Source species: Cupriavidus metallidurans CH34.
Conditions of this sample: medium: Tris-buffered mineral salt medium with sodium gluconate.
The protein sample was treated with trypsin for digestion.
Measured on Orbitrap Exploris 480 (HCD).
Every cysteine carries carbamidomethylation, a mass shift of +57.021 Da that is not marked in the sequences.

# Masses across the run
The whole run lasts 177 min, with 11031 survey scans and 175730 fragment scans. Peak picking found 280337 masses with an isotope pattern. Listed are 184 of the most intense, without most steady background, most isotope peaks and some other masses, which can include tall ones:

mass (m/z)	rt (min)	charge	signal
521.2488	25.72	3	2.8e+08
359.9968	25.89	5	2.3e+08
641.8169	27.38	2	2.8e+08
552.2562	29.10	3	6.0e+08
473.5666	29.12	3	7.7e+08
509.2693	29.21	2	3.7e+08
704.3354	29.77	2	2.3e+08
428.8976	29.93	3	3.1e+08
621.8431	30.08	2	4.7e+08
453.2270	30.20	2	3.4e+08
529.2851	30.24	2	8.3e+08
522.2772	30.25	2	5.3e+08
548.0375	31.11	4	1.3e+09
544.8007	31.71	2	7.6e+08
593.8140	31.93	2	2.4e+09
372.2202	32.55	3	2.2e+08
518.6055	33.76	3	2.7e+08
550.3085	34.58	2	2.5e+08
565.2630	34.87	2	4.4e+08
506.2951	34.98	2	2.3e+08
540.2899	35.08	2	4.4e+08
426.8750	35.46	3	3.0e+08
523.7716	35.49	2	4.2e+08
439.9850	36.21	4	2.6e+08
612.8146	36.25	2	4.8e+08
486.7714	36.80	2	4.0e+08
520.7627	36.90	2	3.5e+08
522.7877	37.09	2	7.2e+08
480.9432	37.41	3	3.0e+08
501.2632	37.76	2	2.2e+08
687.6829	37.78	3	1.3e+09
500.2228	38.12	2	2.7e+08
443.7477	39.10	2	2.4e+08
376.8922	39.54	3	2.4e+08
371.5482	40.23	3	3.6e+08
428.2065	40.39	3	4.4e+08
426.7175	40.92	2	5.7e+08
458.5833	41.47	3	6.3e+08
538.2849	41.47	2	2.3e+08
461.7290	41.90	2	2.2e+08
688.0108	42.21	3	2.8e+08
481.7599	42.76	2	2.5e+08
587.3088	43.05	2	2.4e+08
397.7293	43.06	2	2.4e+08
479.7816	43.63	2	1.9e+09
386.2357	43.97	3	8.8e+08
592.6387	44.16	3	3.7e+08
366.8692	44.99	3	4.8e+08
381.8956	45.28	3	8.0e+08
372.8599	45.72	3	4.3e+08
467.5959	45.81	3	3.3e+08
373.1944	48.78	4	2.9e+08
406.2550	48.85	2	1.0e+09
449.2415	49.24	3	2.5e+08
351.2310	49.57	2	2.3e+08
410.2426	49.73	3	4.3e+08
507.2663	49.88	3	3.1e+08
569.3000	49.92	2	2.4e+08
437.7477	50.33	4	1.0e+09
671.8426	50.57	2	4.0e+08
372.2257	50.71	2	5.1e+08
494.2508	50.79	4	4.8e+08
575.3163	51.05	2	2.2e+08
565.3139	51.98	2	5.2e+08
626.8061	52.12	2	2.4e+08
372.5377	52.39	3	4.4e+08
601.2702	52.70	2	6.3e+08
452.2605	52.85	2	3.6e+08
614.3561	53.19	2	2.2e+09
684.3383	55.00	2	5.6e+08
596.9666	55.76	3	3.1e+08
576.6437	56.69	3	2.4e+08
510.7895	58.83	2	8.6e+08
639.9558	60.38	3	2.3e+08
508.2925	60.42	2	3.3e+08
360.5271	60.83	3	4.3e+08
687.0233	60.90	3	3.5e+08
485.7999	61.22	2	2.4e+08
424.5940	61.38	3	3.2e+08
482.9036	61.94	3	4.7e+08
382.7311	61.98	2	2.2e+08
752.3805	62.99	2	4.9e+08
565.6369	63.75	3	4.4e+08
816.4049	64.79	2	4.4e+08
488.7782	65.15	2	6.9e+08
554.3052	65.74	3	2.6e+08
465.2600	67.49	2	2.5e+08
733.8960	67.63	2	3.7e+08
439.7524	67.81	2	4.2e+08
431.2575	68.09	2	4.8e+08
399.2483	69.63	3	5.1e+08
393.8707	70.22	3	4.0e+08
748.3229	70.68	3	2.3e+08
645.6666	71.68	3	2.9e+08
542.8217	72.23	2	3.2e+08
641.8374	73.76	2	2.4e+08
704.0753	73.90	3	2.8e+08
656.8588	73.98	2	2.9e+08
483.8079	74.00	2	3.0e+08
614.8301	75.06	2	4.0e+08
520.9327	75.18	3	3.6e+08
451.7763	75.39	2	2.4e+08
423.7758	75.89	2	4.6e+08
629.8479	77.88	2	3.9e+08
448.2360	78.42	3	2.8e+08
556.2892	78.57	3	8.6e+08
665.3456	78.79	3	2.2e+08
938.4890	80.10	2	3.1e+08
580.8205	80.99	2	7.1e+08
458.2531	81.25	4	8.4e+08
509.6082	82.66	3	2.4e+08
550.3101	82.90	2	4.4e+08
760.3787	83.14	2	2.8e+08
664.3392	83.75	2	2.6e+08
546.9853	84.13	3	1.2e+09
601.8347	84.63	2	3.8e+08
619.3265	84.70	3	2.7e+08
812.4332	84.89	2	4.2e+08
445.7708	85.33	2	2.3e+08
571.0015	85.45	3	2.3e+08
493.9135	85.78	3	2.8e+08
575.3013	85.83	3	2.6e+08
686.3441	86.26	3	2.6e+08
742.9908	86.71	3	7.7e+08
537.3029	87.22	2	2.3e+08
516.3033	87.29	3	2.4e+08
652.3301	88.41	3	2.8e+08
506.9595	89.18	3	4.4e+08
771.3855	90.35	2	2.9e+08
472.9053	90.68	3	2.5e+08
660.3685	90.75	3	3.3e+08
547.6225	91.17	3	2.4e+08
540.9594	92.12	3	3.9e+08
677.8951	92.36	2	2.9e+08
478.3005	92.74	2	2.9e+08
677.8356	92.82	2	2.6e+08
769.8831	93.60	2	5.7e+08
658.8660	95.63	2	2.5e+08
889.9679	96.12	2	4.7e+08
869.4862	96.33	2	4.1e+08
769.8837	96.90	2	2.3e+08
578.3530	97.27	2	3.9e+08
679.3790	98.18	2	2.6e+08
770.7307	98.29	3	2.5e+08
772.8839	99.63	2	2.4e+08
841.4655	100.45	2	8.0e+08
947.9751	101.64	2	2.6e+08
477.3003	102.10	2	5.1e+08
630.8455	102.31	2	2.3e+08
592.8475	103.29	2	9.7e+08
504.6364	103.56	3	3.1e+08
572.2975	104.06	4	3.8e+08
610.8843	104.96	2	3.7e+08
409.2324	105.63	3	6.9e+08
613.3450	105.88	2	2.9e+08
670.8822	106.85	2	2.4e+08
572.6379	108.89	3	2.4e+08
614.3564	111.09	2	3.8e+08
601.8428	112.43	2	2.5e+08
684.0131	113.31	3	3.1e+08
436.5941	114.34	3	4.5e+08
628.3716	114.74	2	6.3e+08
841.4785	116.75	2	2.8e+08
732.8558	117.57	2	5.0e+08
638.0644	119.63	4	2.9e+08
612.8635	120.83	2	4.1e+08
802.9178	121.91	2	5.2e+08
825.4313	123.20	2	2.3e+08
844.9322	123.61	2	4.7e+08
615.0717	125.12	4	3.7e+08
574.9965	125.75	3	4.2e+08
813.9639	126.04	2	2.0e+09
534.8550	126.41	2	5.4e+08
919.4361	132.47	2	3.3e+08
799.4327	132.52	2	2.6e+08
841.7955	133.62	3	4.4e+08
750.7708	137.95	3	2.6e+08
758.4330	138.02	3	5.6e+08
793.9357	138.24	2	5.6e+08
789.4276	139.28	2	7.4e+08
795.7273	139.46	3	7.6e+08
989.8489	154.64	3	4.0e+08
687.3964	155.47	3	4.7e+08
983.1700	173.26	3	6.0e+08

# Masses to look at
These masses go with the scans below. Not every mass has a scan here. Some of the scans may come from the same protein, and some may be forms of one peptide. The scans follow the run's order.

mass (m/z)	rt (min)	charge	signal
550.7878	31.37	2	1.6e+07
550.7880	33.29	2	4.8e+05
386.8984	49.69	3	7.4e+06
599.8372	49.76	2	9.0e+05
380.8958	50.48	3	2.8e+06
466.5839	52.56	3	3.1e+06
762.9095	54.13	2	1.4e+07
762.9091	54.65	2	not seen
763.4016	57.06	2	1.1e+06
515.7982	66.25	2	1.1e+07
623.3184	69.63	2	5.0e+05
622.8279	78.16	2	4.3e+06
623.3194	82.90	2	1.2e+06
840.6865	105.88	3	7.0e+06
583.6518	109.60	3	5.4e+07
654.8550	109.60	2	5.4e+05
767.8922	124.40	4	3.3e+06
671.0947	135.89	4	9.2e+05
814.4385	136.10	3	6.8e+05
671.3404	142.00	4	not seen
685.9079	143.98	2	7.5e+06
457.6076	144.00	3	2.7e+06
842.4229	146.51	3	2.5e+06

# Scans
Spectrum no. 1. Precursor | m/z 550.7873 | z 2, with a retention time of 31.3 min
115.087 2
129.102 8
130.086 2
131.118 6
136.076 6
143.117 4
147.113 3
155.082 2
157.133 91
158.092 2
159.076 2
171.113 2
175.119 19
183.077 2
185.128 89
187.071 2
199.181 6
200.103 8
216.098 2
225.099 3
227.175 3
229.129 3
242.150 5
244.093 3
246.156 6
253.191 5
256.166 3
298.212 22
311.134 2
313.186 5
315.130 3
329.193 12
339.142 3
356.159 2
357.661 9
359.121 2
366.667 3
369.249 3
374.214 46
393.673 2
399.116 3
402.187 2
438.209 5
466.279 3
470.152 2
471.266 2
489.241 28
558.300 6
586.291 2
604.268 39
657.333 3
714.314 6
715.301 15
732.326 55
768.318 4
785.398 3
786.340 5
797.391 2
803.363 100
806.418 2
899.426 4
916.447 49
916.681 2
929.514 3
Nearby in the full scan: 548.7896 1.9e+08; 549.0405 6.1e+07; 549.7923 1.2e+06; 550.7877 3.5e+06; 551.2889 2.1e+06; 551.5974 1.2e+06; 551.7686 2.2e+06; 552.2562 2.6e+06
Rank 1: ALLAQDDGAAR
Estimated confidence: confident, 99%
Protein: Chaperone protein ClpB (clpB, Q1LLY8)
Assigned peaks:
ion	m/z
a2	157.13
y1-NH3	158.09
y1	175.12
b2	185.13
internal LL-CO	199.18
internal AQ	200.10
internal QD-CO	216.10
internal LL	227.18
y2-NH3	229.13
internal QD	244.09
y2	246.16
b3	298.21
internal LAQ	313.19
internal AQD	315.13
y7-H2O++	357.66
internal QDD	359.12
y7++	366.67
b4	369.25
y4	374.21
y8-NH3++	393.67
y8++	402.19
y5	489.24
y6	604.27
y7-H2O	714.31
y7-NH3	715.30
y7	732.33
y8-NH3	786.34
y8	803.36
y9-NH3	899.43
y9	916.45

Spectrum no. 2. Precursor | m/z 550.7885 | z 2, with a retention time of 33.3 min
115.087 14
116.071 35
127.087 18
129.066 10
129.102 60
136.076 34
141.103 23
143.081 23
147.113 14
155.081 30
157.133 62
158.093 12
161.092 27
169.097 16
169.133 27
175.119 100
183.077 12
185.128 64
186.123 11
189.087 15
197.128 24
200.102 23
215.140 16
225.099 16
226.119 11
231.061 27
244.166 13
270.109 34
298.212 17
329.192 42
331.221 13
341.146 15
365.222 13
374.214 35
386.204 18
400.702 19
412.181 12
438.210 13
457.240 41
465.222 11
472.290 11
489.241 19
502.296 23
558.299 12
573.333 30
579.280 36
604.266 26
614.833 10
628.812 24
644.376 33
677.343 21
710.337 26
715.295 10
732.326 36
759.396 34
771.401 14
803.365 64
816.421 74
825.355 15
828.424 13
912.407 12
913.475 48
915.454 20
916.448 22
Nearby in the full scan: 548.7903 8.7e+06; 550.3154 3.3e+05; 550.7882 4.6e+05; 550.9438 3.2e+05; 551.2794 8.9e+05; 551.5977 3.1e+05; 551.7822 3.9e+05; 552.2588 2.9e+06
Same precursor as scan 1, but 2 min later. Recurring here: that scan's b3, y1, y4, y5, y6, y7, y8 and y9.
Rank 1: ALLAQDDGAAR
Estimated confidence: confident, 99%
Protein: Chaperone protein ClpB (clpB, Q1LLY8)
Assigned peaks:
ion	m/z
a2	157.13
y1-NH3	158.09
y1	175.12
b2	185.13
internal GAA	200.10
b3	298.21
y4	374.21
y5	489.24
y6	604.27
b7-NH3	710.34
y7-NH3	715.30
y7	732.33
y8	803.37
y9	916.45

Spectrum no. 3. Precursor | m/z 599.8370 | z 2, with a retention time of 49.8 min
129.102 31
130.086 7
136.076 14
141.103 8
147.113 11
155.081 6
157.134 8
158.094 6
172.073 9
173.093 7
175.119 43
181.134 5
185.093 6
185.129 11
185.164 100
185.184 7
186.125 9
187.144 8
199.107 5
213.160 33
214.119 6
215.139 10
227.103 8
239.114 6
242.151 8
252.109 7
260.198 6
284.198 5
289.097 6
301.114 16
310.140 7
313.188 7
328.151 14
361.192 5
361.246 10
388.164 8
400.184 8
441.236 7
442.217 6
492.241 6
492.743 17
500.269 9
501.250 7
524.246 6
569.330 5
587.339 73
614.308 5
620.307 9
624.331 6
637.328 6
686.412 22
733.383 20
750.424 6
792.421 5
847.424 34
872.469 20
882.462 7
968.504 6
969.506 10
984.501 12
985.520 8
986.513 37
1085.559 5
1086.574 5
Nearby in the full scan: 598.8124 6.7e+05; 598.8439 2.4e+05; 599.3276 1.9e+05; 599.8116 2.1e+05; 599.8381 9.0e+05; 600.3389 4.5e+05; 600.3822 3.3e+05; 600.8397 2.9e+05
Rank 1: IVNGEVPETLK
Estimated confidence: confident, 99%
Protein: Chaperone protein ClpB (clpB, Q1LLY8)
Assigned peaks:
ion	m/z
y1-H2O	129.10
y1-NH3	130.09
y1	147.11
internal NG	172.07
a2	185.16
internal VN-CO	186.13
internal TL-CO	187.14
internal PE-CO	199.11
b2	213.16
internal VN	214.12
internal TL	215.14
internal PE	227.10
y2	260.20
internal NGE	301.11
internal PET-H2O	310.14
internal PET	328.15
y3	361.25
internal VNGE	400.18
internal PETL	441.24
y5-H2O	569.33
y5	587.34
y6	686.41
y8	872.47
y9-H2O	968.50
y9-NH3	969.51
y9	986.51

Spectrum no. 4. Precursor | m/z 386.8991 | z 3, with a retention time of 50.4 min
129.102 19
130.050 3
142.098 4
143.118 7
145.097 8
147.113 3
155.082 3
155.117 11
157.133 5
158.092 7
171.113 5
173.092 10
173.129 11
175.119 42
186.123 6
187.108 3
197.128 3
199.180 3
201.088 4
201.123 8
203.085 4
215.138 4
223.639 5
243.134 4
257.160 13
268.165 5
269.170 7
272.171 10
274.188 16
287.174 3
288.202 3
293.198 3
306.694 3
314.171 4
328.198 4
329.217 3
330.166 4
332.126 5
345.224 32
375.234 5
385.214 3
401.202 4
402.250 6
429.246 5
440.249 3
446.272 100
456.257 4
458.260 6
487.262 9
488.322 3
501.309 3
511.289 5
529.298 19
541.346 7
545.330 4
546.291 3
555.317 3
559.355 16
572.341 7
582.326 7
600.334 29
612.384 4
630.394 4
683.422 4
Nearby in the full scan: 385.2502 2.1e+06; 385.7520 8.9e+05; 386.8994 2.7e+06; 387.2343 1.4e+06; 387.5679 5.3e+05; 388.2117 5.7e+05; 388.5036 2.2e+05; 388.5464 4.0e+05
Rank 1: KSLEAAITAVR
Estimated confidence: confident, 99%
Protein: Chaperone protein ClpB (clpB, Q1LLY8)
Assigned peaks:
ion	m/z
internal AV-CO	143.12
internal TA-CO	145.10
internal TA-H2O	155.08
y1-NH3	158.09
internal AV	171.11
internal TA	173.09
internal SL-CO	173.13
y1	175.12
internal IT-H2O	197.13
internal EA	201.09
internal SL	201.12
internal IT	215.14
y4++	223.64
internal LE	243.13
y2-NH3	257.16
y2	274.19
y6-H2O++	306.69
internal LEA	314.17
y3-NH3	328.20
b3	329.22
internal SLE	330.17
y3	345.22
internal SLEA	401.20
y4-NH3	429.25
b4-H2O	440.25
y4	446.27
b4	458.26
b5-H2O	511.29
b5	529.30
y5-H2O	541.35
y5	559.36
a6	572.34
b6-H2O	582.33
b6	600.33
y6-H2O	612.38
y6	630.39
y7-H2O	683.42

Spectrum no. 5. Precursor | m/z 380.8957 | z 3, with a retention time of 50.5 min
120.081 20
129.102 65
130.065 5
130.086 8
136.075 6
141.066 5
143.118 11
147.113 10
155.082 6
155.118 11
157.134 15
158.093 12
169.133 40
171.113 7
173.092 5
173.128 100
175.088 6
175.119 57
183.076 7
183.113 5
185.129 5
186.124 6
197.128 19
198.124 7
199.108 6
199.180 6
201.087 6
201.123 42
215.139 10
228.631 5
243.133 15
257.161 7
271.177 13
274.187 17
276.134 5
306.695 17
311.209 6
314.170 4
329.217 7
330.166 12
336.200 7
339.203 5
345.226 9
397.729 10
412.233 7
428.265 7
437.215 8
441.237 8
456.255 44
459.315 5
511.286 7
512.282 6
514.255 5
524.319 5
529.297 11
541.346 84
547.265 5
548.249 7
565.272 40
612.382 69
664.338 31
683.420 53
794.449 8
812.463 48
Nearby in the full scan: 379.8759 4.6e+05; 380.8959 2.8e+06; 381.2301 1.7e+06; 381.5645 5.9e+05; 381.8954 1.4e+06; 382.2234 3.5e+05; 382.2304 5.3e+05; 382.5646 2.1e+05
Relative to scan 4, this peptide measures about 18.01 Da lighter. Recurring here: that scan's b3, b5, y1, y2 and y3. Shifted by that mass: scan 4's y4 to 428.27, y5 to 541.35, y6 to 612.38.
Rank 1: KSLEAAIT[-18.0106]AVR
Estimated confidence: fairly confident, 90%
Protein: Chaperone protein ClpB (clpB, Q1LLY8)
Assigned peaks:
ion	m/z
internal AV-CO	143.12
internal T[-18.0106]A	155.08
internal AI-CO	157.13
y1-NH3	158.09
internal IT[-18.0106]-CO	169.13
internal AV	171.11
internal EA-CO	173.09
internal SL-CO	173.13
y1	175.12
internal EA-H2O	183.08
internal SL-H2O	183.11
internal AI	185.13
internal IT[-18.0106]	197.13
b2-H2O	198.12
b2-NH3	199.11
internal EA	201.09
internal SL	201.12
internal LE-CO	215.14
internal LE	243.13
y2-NH3	257.16
y5++	271.18
y2	274.19
y6++	306.70
b3-H2O	311.21
internal LEA	314.17
b3	329.22
internal SLE	330.17
internal AAIT[-18.0106]	339.20
y3	345.23
y8-H2O++	397.73
y4	428.27
b4-NH3	441.24
b5-H2O	511.29
y5-NH3	524.32
b5	529.30
y5	541.35
y6	612.38
y7	683.42
y8-H2O	794.45
y8	812.46

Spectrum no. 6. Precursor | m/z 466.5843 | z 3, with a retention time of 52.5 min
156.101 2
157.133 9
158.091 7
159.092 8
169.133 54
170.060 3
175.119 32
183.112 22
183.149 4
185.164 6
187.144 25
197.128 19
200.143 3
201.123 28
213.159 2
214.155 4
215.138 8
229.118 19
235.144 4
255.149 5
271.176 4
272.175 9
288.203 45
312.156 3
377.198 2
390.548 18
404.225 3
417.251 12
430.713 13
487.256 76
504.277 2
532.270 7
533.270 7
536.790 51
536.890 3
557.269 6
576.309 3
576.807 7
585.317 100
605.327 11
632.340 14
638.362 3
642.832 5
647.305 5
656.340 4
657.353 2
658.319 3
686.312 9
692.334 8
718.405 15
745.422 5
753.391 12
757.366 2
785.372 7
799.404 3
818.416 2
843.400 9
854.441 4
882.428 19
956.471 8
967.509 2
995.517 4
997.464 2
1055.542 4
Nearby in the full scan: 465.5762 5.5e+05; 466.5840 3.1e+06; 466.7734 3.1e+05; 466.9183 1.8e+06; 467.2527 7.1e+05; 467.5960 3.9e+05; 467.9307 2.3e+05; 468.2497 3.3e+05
Rank 1: LDPVIGRDDEIR
Estimated confidence: confident, 99%
Protein: Chaperone protein ClpB (clpB, Q1LLY8)
Assigned peaks:
ion	m/z
y1-NH3	158.09
internal PV-CO	169.13
y1	175.12
internal VI-CO	185.16
internal PV	197.13
a2	201.12
internal VI	213.16
b2	229.12
y2-NH3	271.18
y2	288.20
internal DPV	312.16
y10+++	390.55
y7++	430.71
y8++	487.26
y4	532.27
y9++	536.79
y10-H2O++	576.31
y10-NH3++	576.81
y10++	585.32
internal PVIGRD	638.36
y11++	642.83
y5	647.31
y7-NH3	843.40
y8-NH3	956.47
y9-NH3	1055.54

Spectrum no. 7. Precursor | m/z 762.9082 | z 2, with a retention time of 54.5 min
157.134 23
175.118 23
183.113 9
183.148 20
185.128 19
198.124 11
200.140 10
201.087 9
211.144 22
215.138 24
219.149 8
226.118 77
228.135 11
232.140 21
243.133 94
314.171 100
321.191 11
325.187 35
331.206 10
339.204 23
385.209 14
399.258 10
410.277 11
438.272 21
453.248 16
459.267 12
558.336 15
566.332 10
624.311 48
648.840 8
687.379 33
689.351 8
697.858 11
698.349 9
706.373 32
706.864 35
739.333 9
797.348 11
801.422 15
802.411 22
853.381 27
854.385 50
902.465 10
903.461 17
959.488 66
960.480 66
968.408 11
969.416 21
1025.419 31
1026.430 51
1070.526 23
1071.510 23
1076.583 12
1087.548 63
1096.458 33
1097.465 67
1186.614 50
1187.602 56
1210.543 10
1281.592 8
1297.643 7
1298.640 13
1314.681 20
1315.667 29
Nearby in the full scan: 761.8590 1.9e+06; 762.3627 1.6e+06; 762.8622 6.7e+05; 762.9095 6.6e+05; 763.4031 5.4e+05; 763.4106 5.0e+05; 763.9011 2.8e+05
Rank 1: LPQVQGTNEVQVGR
Estimated confidence: confident, 99%
Protein: Chaperone protein ClpB (clpB, Q1LLY8)
Assigned peaks:
ion	m/z
y1	175.12
a2	183.15
b2	211.14
y2	232.14
b3-H2O	321.19
internal PQV	325.19
y3	331.21
b3	339.20
a4	410.28
b4	438.27
internal PQVQ	453.25
y4	459.27
y5	558.34
b5	566.33
y12-H2O++	648.84
y6	687.38
y13-NH3++	697.86
y13++	706.37
y7	801.42
y8	902.47
y9	959.49
y10-NH3	1070.53
y10	1087.55
y11	1186.61
y12-NH3	1297.64
y12	1314.68

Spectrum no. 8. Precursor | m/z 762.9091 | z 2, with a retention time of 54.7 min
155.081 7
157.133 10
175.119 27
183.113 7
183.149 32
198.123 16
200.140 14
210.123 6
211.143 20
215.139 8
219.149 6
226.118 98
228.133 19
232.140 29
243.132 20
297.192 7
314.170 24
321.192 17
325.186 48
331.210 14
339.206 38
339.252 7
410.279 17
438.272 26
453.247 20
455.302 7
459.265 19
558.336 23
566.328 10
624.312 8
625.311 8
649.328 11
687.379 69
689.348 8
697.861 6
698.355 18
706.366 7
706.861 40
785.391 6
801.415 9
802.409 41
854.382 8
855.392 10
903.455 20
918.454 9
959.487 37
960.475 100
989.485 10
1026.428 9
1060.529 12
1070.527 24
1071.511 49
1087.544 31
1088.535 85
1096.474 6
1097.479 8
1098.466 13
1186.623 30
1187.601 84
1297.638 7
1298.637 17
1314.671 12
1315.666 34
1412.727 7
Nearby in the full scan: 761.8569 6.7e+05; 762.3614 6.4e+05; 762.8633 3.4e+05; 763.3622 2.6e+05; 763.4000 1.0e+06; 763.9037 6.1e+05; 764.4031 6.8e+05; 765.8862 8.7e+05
The same precursor as scan 7 and at about the same time. Shared peaks include scan 7's y5, y6, y7, y9, y10, y11, y12 and y13++.
Rank 1: LPQVQGTNEVQVGR
Estimated confidence: confident, 99%
Protein: Chaperone protein ClpB (clpB, Q1LLY8)
Assigned peaks:
ion	m/z
y1	175.12
a2	183.15
b2	211.14
y2	232.14
b3-H2O	321.19
internal PQV	325.19
y3	331.21
b3	339.21
a4	410.28
b4	438.27
internal PQVQ	453.25
y4	459.27
y5	558.34
b5	566.33
y12-NH3++	649.33
y6	687.38
y13-NH3++	697.86
y13++	706.37
y7	801.42
y9	959.49
y10-NH3	1070.53
y10	1087.54
y11	1186.62
y12-NH3	1297.64
y12	1314.67

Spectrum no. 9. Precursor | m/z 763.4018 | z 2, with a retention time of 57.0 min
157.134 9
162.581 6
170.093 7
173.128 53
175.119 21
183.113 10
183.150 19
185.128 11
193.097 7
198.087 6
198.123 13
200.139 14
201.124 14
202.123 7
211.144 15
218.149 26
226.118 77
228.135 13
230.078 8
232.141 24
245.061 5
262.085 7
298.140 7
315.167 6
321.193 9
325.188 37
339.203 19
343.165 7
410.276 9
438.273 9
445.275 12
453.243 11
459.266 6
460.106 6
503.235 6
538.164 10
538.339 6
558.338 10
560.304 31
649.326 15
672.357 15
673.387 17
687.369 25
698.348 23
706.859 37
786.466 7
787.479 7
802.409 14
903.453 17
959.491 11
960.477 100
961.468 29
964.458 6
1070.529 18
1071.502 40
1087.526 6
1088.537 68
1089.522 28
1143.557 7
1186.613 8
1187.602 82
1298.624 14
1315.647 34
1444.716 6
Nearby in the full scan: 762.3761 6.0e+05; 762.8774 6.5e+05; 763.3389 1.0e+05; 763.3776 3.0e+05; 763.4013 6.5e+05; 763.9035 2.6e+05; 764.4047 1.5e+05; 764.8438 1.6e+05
Relative to scan 8, this peptide measures about 0.99 Da heavier. The peaks in common include that scan's b2, b3, b4, y1, y2, y4, y5 and y6. Moved by the same mass: scan 8's y7 to 802.41, y9 to 960.48, y10 to 1088.54, y11 to 1187.60, y12 to 1315.65.
Rank 1: LPQVQGTN[+0.9840]EVQVGR
Estimated confidence: confident, 99%
Protein: Chaperone protein ClpB (clpB, Q1LLY8)
Assigned peaks:
ion	m/z
y1	175.12
a2	183.15
internal PQ-CO	198.12
internal QV-CO	200.14
b2	211.14
internal PQ	226.12
internal QV	228.14
y2	232.14
b3-H2O	321.19
internal PQV	325.19
b3	339.20
a4	410.28
b4	438.27
internal PQVQ	453.24
y4	459.27
y5	558.34
y12-H2O++	649.33
y6	687.37
y13-NH3++	698.35
y13++	706.86
y7	802.41
y8	903.45
y9	960.48
y10-H2O	1070.53
y10-NH3	1071.50
y10	1088.54
y11	1187.60
y12-NH3	1298.62
y12	1315.65

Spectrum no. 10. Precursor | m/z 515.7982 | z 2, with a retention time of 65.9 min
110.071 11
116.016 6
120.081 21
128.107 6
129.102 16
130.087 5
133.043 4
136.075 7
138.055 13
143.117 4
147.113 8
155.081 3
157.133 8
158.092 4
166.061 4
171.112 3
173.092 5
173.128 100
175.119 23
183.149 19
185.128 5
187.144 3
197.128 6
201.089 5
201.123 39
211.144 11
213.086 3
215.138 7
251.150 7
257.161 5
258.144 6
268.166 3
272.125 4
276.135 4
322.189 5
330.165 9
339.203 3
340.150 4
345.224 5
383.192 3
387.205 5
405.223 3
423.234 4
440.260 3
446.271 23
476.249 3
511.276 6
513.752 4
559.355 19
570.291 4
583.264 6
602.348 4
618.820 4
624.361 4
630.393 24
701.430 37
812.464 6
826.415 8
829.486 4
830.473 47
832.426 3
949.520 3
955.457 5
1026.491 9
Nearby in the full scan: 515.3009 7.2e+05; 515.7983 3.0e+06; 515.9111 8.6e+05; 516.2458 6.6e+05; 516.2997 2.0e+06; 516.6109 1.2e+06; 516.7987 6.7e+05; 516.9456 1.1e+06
Against scan 4, this peptide measures about 128.09 Da lighter. Shared peaks include scan 4's y1, y3, y4, y5 and y6. Moved by the same mass: that scan's b3 to 201.12 (b2 here), b4 to 330.17 (b3 here).
Rank 1: SLEAAITAVR
Estimated confidence: confident, 99%
Protein: Chaperone protein ClpB (clpB, Q1LLY8)
Assigned peaks:
ion	m/z
internal AV-CO	143.12
internal TA-H2O	155.08
internal AI-CO	157.13
y1-NH3	158.09
internal AV	171.11
internal TA	173.09
a2	173.13
y1	175.12
internal AI	185.13
internal IT-CO	187.14
internal IT-H2O	197.13
internal EA	201.09
b2	201.12
internal IT	215.14
y2-NH3	257.16
internal EAA	272.13
b3	330.17
y3	345.22
b4-H2O	383.19
y4	446.27
y5	559.36
y6	630.39
y7	701.43
y8-H2O	812.46
y8	830.47

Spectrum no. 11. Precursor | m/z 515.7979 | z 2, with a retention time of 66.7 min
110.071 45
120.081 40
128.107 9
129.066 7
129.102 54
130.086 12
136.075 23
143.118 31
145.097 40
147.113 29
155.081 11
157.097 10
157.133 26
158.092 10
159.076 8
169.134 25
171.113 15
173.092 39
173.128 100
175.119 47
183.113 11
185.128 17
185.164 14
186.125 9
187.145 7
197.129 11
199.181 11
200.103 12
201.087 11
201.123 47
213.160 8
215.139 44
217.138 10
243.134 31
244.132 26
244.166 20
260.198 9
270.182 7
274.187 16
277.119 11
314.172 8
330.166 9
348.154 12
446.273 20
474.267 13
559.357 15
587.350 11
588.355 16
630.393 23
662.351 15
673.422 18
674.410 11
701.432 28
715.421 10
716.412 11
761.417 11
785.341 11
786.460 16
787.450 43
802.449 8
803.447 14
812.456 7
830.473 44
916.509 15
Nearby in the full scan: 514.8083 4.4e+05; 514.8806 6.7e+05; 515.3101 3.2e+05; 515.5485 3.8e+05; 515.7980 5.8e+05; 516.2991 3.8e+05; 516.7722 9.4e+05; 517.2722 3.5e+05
Same precursor as scan 10. The peaks in common include scan 10's b2, b3, y1, y4, y5, y6, y7 and y8.
Rank 1: SLEAAITAVR
Estimated confidence: confident, 99%
Protein: Chaperone protein ClpB (clpB, Q1LLY8)
Assigned peaks:
ion	m/z
y1-NH3	158.09
a2	173.13
y1	175.12
b2-H2O	183.11
b2	201.12
y2	274.19
internal LEA	314.17
b3	330.17
y4	446.27
y5	559.36
y6	630.39
y7	701.43
y8-H2O	812.46
y8	830.47

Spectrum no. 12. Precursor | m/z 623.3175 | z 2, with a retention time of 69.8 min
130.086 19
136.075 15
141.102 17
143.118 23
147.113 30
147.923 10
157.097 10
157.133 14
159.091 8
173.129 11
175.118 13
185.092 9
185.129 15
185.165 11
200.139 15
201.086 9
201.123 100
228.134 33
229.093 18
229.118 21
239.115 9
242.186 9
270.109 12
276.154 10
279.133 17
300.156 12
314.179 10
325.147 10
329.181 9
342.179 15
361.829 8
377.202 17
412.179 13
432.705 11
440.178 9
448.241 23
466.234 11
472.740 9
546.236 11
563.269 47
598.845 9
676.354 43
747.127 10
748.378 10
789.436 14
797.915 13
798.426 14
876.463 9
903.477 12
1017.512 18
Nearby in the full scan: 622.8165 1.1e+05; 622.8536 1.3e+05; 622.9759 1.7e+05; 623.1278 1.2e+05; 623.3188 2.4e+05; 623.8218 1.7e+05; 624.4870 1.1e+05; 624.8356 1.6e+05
Rank 1: DLNNLLN[+0.9840]ATEK
Estimated confidence: confident, 99%
Protein: Chaperone protein ClpB (clpB, Q1LLY8)
Assigned peaks:
ion	m/z
y1-NH3	130.09
y1	147.11
internal LN-CO	200.14
a2	201.12
internal LN	228.13
internal NN	229.09
b2	229.12
y2	276.15
internal LN[+0.9840]A	300.16
b3-H2O	325.15
internal LNN	342.18
y3	377.20
b4-NH3	440.18
y4	448.24
y5-NH3	546.24
y5	563.27
y6	676.35
y7	789.44
y8	903.48
y9	1017.51

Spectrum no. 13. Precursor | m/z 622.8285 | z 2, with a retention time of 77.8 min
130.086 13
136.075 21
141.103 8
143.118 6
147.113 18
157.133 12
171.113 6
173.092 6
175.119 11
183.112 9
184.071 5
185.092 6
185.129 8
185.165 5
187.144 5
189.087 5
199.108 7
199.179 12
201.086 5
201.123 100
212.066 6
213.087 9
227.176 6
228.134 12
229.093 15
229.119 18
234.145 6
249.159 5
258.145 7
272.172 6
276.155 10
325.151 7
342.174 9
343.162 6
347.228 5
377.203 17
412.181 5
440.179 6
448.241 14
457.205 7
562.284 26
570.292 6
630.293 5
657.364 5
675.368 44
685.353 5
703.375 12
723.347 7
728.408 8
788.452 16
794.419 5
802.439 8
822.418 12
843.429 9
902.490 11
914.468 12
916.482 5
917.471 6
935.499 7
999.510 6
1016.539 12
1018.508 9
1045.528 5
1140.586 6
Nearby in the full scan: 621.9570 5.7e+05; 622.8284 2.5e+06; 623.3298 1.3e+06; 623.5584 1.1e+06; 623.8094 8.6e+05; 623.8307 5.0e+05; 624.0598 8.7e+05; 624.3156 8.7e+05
Relative to scan 12, the neutral mass is about 0.98 Da lighter. The peaks in common include scan 12's b2, y1, y2, y3 and y4. Moved by the same mass: scan 12's y5 to 562.28, y6 to 675.37, y7 to 788.45, y8 to 902.49, y9 to 1016.54.
Rank 1: DLNNLLNATEK
Estimated confidence: confident, 99%
Protein: Chaperone protein ClpB (clpB, Q1LLY8)
Assigned peaks:
ion	m/z
y1-NH3	130.09
y1	147.11
internal AT	173.09
internal LL-CO	199.18
a2	201.12
internal LL	227.18
internal LN	228.13
internal NN	229.09
b2	229.12
y2-H2O	258.15
y2	276.16
b3-H2O	325.15
b3	343.16
y3	377.20
b4-NH3	440.18
y4	448.24
b4	457.21
y5	562.28
b5	570.29
y6-H2O	657.36
y6	675.37
y7	788.45
y8	902.49
y9-NH3	999.51
y9	1016.54

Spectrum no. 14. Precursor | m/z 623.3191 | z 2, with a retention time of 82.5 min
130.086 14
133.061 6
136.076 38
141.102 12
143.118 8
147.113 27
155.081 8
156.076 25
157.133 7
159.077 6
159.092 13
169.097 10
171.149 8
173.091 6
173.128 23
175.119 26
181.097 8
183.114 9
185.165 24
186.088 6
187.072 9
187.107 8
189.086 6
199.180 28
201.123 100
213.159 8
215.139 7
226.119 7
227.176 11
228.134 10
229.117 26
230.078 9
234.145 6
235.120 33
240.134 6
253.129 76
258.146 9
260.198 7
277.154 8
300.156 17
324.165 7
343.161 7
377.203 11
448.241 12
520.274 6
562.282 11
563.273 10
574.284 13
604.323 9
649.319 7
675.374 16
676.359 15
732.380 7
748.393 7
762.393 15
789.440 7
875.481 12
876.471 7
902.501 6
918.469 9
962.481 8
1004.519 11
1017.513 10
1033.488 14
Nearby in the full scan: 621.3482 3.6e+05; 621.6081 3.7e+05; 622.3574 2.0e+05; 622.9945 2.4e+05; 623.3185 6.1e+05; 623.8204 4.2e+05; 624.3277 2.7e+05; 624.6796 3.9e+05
Same precursor as scan 12, but 13 min later. The peaks in common include scan 12's b2, y1, y3, y4, y5, y6, y7 and y9.
Rank 1: DLNNLLN[+0.9840]ATEK
Estimated confidence: tentative, 55%
Also possible: DLNN[+0.9840]LLNATEK (doubtful, 20%); DLN[+0.9840]NLLNATEK (doubtful, 20%)
The fragments leave the site open.
Protein: Chaperone protein ClpB (clpB, Q1LLY8)
Assigned peaks, taking the likeliest candidate:
ion	m/z
y1-NH3	130.09
y1	147.11
a2	201.12
b2	229.12
y2-H2O	258.15
internal LN[+0.9840]A	300.16
b3	343.16
y3	377.20
y4	448.24
y5	563.27
y6	676.36
y7	789.44
y9	1017.51

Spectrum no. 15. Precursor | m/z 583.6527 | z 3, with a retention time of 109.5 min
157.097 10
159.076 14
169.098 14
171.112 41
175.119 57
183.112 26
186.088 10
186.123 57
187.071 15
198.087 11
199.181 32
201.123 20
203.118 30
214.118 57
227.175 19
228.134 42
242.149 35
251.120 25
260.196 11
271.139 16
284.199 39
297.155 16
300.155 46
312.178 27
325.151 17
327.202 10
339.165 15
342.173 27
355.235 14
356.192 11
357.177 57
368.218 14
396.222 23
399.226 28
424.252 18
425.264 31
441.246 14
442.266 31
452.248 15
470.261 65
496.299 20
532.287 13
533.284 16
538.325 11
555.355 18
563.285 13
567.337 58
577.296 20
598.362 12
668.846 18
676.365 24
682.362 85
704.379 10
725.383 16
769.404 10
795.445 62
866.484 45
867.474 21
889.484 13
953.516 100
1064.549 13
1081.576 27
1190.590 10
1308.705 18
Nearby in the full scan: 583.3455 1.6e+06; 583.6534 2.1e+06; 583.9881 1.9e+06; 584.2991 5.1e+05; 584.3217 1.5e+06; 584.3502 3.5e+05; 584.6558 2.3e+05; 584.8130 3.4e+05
Rank 1: AGVNVGGLQSALDAAIHR
Estimated confidence: confident, 99%
Protein: Chaperone protein ClpB (clpB, Q1LLY8)
Assigned peaks:
ion	m/z
y1	175.12
internal VGG	214.12
b3	228.13
internal GVN	271.14
internal ALD	300.16
y2	312.18
b4-NH3	325.15
internal VGGL	327.20
b4	342.17
internal GGLQ	356.19
y3	425.26
b5	441.25
y4	496.30
y10-H2O++	532.29
y5	567.34
y6	682.36
y14++	704.38
y7	795.45
y8	866.48
y9	953.52
y10-NH3	1064.55
y10	1081.58
y13	1308.71

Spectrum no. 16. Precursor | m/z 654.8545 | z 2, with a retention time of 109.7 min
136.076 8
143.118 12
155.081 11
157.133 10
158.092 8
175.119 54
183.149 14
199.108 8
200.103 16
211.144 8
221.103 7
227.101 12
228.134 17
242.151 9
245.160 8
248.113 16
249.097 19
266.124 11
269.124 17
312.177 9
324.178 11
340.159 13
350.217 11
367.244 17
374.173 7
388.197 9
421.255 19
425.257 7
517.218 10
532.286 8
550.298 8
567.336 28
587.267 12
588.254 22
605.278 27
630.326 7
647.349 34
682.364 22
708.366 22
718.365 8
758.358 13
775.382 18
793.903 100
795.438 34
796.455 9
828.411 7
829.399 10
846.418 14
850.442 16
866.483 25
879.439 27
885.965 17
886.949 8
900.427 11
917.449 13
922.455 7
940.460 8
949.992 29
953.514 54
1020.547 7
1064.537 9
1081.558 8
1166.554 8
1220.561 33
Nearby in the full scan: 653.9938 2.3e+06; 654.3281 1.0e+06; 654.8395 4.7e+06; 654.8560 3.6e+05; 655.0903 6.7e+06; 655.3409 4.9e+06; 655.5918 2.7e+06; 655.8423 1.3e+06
Relative to scan 15, the neutral mass is about 440.24 Da lighter. The two peak together, so the shorter may have broken off the longer in the ion source. The peaks in common include that scan's y1, y2, y3, y5, y6, y7, y8 and y9.
Rank 1: GGLQSALDAAIHR
Estimated confidence: confident, 99%
Protein: Chaperone protein ClpB (clpB, Q1LLY8)
Assigned peaks:
ion	m/z
y1-NH3	158.09
y1	175.12
b3	228.13
y2	312.18
y3	425.26
y10-H2O++	532.29
y5	567.34
y6	682.36
y7	795.44
y8	866.48
y9	953.51
y10-NH3	1064.54

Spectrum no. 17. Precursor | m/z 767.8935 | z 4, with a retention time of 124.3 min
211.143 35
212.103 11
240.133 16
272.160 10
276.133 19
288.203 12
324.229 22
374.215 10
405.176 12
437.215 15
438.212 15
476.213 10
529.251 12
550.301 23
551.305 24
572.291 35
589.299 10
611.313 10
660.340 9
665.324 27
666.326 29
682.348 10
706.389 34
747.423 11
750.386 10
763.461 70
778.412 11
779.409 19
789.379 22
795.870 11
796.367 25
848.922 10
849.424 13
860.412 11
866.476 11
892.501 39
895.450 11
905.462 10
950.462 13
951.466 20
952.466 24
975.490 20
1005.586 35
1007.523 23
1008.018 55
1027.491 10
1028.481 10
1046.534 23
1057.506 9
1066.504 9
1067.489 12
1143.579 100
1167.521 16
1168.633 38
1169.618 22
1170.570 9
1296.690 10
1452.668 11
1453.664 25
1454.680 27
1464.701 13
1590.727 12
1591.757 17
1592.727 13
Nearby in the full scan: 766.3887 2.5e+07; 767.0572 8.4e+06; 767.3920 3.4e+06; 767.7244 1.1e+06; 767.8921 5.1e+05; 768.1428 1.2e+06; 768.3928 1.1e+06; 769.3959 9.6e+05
Rank 1: FQEALAEAQSLALGNDNQYIEPQHLLR
Estimated confidence: confident, 99%
Protein: Chaperone protein ClpB (clpB, Q1LLY8)
Assigned peaks:
ion	m/z
internal SLA	272.16
b2	276.13
y2	288.20
b3	405.18
b4	476.21
b5	589.30
b6	660.34
y6	763.46
b7	789.38
y14++	848.92
y14++ iso1	849.42
b8	860.41
y7	892.50
y15++	905.46
y8	1005.59
b10-H2O	1057.51
y9	1168.63
b11-H2O	1170.57
y10	1296.69

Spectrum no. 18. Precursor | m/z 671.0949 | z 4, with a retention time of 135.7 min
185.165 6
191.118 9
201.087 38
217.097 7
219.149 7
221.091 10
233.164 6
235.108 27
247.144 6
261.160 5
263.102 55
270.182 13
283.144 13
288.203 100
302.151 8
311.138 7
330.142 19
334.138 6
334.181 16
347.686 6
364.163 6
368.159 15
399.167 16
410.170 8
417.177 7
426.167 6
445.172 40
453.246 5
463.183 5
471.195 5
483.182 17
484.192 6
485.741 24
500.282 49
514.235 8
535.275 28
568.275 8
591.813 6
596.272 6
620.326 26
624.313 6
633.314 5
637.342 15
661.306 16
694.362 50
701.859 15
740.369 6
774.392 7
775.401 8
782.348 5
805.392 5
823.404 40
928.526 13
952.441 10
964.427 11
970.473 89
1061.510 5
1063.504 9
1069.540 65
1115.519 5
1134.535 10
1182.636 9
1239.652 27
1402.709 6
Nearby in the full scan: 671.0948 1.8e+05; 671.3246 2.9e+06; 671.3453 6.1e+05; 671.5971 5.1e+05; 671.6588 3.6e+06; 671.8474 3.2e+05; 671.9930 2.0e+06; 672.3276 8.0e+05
Rank 1: RNDQFIASELFLLAVSDDKGETGR
Estimated confidence: fairly confident, 90%
Protein: Chaperone protein ClpB (clpB, Q1LLY8)
Assigned peaks:
ion	m/z
b4	514.24
y12++	624.31
a5	633.31
b5	661.31
b6	774.39
y9	964.43
b9	1061.51
y10	1063.50
y11	1134.54
Likely co-fragmented peptide: EAFDFYGIVFEGHPDLR, charge 3, m/z 671.32; its peaks: b2 201.09, y2 288.20, b4 463.18, y4 500.28, y5 637.34, y6 694.36, y7 823.40, y8 970.47, y9 1069.54, y11 1239.65, y12 1402.71

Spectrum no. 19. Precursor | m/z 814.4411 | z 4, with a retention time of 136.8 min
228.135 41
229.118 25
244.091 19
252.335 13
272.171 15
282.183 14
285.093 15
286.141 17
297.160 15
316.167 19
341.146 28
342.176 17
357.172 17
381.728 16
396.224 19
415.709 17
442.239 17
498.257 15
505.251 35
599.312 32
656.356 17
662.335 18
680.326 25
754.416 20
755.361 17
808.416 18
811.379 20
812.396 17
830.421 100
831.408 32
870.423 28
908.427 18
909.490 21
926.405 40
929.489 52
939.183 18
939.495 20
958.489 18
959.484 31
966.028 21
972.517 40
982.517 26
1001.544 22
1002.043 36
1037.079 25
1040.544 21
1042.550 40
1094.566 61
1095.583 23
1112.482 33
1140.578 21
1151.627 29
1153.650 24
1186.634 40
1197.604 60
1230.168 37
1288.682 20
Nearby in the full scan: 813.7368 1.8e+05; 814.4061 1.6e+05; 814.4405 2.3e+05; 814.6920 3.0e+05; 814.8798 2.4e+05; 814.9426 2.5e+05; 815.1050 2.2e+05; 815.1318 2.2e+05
Rank 1: AGVNVGGLQSALDAAIHRLPQVQGTNEVQVGR
Estimated confidence: fairly confident, 90%
Protein: Chaperone protein ClpB (clpB, Q1LLY8)
Assigned peaks:
ion	m/z
b3	228.14
b4	342.18
y4-NH3	442.24
b6	498.26
y16++	909.49
y9	959.48
y17++	966.03
y18++	1001.54
y18++ iso1	1002.04
y19++	1037.08
y20++	1094.57
y11	1186.63
y23++	1230.17
Likely co-fragmented peptide: QRAEAVVVEGVGGFIVPLDMGAAR, charge 3, m/z 814.44; its peaks: y5 505.25, b7 754.42, y8 830.42, y9 929.49

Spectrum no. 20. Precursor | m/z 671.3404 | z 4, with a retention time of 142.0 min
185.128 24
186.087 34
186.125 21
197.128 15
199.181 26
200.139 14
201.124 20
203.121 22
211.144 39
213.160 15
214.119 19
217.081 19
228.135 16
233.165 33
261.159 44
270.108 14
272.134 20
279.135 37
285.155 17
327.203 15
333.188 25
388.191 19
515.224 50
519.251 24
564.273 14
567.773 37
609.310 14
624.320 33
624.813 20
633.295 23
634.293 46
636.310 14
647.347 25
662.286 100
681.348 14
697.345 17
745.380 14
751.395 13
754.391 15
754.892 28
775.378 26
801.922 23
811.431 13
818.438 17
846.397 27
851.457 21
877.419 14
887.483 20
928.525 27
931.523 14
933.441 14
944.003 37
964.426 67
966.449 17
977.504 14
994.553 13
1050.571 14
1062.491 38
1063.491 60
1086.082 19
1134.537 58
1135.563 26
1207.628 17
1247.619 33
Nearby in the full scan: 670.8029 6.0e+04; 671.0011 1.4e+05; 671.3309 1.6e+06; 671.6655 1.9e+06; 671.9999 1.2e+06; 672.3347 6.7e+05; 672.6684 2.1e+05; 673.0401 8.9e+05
Compared with scan 18, the neutral mass is about 0.98 Da heavier. Recurring here: that scan's y9, y10, y11 and y12++. Moved by the same mass: scan 18's b4 to 515.22, b5 to 662.29, b6 to 775.38, b9 to 1062.49.
Rank 1: RN[+0.9840]DQFIASELFLLAVSDDKGETGR
Estimated confidence: fairly confident, 90%
Also possible: RNDQ[+0.9840]FIASELFLLAVSDDKGETGR (doubtful, 5%)
The fragments leave the site open.
Protein: Chaperone protein ClpB (clpB, Q1LLY8)
Assigned peaks, taking the likeliest candidate:
ion	m/z
internal IA	185.13
internal KG	186.13
internal SE	217.08
internal FI-CO	233.17
internal FI	261.16
b2	272.13
y3	333.19
b6++	388.19
b4	515.22
y5	519.25
y11++	567.77
y12++	624.32
a5	634.29
y6	647.35
b5	662.29
y14-H2O++	745.38
y14++	754.39
y14++ iso1	754.89
b6	775.38
b14-NH3++	801.92
b7	846.40
b15-NH3++	851.46
b8	933.44
y9	964.43
b9	1062.49
y10	1063.49
y11	1134.54
y12	1247.62

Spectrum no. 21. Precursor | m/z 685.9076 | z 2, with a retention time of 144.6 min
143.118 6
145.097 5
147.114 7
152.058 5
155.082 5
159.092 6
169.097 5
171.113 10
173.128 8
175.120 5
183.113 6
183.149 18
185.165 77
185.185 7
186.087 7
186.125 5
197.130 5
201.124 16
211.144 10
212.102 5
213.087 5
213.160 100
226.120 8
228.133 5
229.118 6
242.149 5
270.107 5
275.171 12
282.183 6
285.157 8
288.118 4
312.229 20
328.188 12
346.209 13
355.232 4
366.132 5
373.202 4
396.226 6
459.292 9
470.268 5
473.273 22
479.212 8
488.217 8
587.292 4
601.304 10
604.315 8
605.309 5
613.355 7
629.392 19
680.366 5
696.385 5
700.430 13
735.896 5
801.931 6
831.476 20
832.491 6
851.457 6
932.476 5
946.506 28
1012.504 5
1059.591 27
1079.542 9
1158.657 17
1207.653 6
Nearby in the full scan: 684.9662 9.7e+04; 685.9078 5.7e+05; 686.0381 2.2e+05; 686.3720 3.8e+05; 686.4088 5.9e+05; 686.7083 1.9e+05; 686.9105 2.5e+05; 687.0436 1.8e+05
Rank 1: VLVLDMAGLLAGAK
Estimated confidence: confident, 99%
Protein: Chaperone protein ClpB (clpB, Q1LLY8)
Assigned peaks:
ion	m/z
internal GL-CO	143.12
y1	147.11
internal GL	171.11
a2	185.17
y2-NH3	201.12
b2	213.16
internal LD	229.12
internal AGL	242.15
y3	275.17
b3	312.23
internal VLD	328.19
y4	346.21
internal AGLL	355.23
y5	459.29
y7	629.39
y8	700.43
y9	831.48
y10	946.51
y11	1059.59
y12	1158.66

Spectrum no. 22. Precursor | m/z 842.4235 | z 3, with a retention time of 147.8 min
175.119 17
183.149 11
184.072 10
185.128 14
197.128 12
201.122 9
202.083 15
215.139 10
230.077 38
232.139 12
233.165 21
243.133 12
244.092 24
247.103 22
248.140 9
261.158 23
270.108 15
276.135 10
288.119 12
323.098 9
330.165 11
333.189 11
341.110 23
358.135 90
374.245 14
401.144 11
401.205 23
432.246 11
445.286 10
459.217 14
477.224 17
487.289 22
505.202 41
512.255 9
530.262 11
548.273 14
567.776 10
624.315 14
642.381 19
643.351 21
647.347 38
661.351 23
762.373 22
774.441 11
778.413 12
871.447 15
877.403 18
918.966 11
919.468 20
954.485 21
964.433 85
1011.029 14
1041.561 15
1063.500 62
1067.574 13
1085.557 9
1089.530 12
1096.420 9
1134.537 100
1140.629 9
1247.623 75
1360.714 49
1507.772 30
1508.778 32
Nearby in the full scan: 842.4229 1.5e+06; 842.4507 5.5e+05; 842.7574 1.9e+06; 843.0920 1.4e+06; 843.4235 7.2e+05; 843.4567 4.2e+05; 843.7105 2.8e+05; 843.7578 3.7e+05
Against scan 18, this peptide measures about 156.10 Da lighter. Recurring here: scan 18's y9, y10, y11 and y12++. Moved by the same mass: scan 18's b4 to 358.14 (b3 here), b5 to 505.20 (b4 here).
Rank 1: NDQFIASELFLLAVSDDKGETGR
Estimated confidence: confident, 99%
Protein: Chaperone protein ClpB (clpB, Q1LLY8)
Assigned peaks:
ion	m/z
y1	175.12
internal IA	185.13
a2	202.08
internal EL-CO	215.14
b2	230.08
y2	232.14
internal FI-CO	233.17
internal EL	243.13
internal DQ	244.09
internal QF-CO	248.14
internal FI	261.16
internal ASE-H2O	270.11
internal QF	276.14
internal ASE	288.12
internal SEL	330.17
y3	333.19
b3-NH3	341.11
b3	358.14
internal LFL	374.25
internal IASE	401.21
b4	505.20
y11++	567.78
y12++	624.32
y6	647.35
y7	762.37
y8	877.40
y17++	918.97
y17++ iso1	919.47
y18++	954.49
y9	964.43
y19++	1011.03
y10	1063.50
y11	1134.54
y12	1247.62
y13	1360.71
y14	1507.77
y14 iso1	1508.78

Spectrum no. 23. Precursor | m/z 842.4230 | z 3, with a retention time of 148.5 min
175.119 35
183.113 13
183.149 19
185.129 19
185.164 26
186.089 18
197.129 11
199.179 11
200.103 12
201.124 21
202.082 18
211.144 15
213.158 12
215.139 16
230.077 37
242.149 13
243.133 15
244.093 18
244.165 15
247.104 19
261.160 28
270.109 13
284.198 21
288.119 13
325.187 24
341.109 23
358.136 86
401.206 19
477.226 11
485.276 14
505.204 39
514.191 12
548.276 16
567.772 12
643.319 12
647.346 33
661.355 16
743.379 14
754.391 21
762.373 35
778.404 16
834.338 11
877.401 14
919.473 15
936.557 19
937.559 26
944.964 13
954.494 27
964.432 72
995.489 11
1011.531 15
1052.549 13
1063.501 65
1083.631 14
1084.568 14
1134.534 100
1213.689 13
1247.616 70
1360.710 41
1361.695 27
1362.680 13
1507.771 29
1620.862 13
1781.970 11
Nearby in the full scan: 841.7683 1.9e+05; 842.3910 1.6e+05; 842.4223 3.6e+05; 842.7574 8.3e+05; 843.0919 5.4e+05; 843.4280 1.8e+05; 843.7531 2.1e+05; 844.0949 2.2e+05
Same precursor as scan 22. Recurring here: scan 22's y9, y10, y11, y11++, y12, y13, y14 and y18++.
Rank 1: NDQFIASELFLLAVSDDKGETGR
Estimated confidence: confident, 99%
Protein: Chaperone protein ClpB (clpB, Q1LLY8)
Assigned peaks:
ion	m/z
y1	175.12
internal IA	185.13
a2	202.08
internal EL-CO	215.14
b2	230.08
internal EL	243.13
internal DQ	244.09
internal FI	261.16
internal ASE-H2O	270.11
internal LAV	284.20
internal ASE	288.12
b3-NH3	341.11
b3	358.14
internal IASE	401.21
b4	505.20
y11++	567.77
y6	647.35
y14++	754.39
y7	762.37
y8	877.40
y18++	954.49
y9	964.43
b18-NH3++	995.49
y10	1063.50
y20++	1084.57
y11	1134.53
y12	1247.62
y13	1360.71
y14	1507.77
y15	1620.86

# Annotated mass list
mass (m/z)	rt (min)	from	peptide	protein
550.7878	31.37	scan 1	ALLAQDDGAAR	clpB
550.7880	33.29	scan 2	ALLAQDDGAAR	clpB
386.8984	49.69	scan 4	KSLEAAITAVR	clpB
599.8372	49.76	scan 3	IVNGEVPETLK	clpB
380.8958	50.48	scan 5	KSLEAAIT[-18.0106]AVR	clpB
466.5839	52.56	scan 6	LDPVIGRDDEIR	clpB
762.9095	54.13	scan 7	LPQVQGTNEVQVGR	clpB
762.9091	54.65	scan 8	LPQVQGTNEVQVGR	clpB
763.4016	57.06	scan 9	LPQVQGTN[+0.9840]EVQVGR	clpB
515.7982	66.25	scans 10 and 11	SLEAAITAVR	clpB
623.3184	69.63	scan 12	DLNNLLN[+0.9840]ATEK	clpB
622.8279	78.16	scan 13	DLNNLLNATEK	clpB
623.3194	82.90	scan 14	DLNNLLN[+0.9840]ATEK (site uncertain)	clpB
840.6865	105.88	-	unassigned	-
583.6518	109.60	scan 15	AGVNVGGLQSALDAAIHR	clpB
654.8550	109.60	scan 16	GGLQSALDAAIHR	clpB
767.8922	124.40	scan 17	FQEALAEAQSLALGNDNQYIEPQHLLR	clpB
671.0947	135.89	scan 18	RNDQFIASELFLLAVSDDKGETGR	clpB
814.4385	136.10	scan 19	AGVNVGGLQSALDAAIHRLPQVQGTNEVQVGR	clpB
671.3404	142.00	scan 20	RN[+0.9840]DQFIASELFLLAVSDDKGETGR (site uncertain)	clpB
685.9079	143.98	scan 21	VLVLDMAGLLAGAK	clpB
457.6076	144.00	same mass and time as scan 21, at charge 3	VLVLDMAGLLAGAK	clpB
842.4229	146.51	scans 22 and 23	NDQFIASELFLLAVSDDKGETGR	clpB

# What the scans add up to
- Scans 1, 2, 3, 4, 5, 6, 7, 8, 9, 10, 11, 12, 13, 14, 15, 16, 17, 18, 19, 20, 21, 22 and 23: 14 peptides of Chaperone protein ClpB (clpB, Q1LLY8). These scans cover residues 10-47, 53-95, 100-123, 133-143, 176-187, 222-232 and 236-249 of its 862 residues.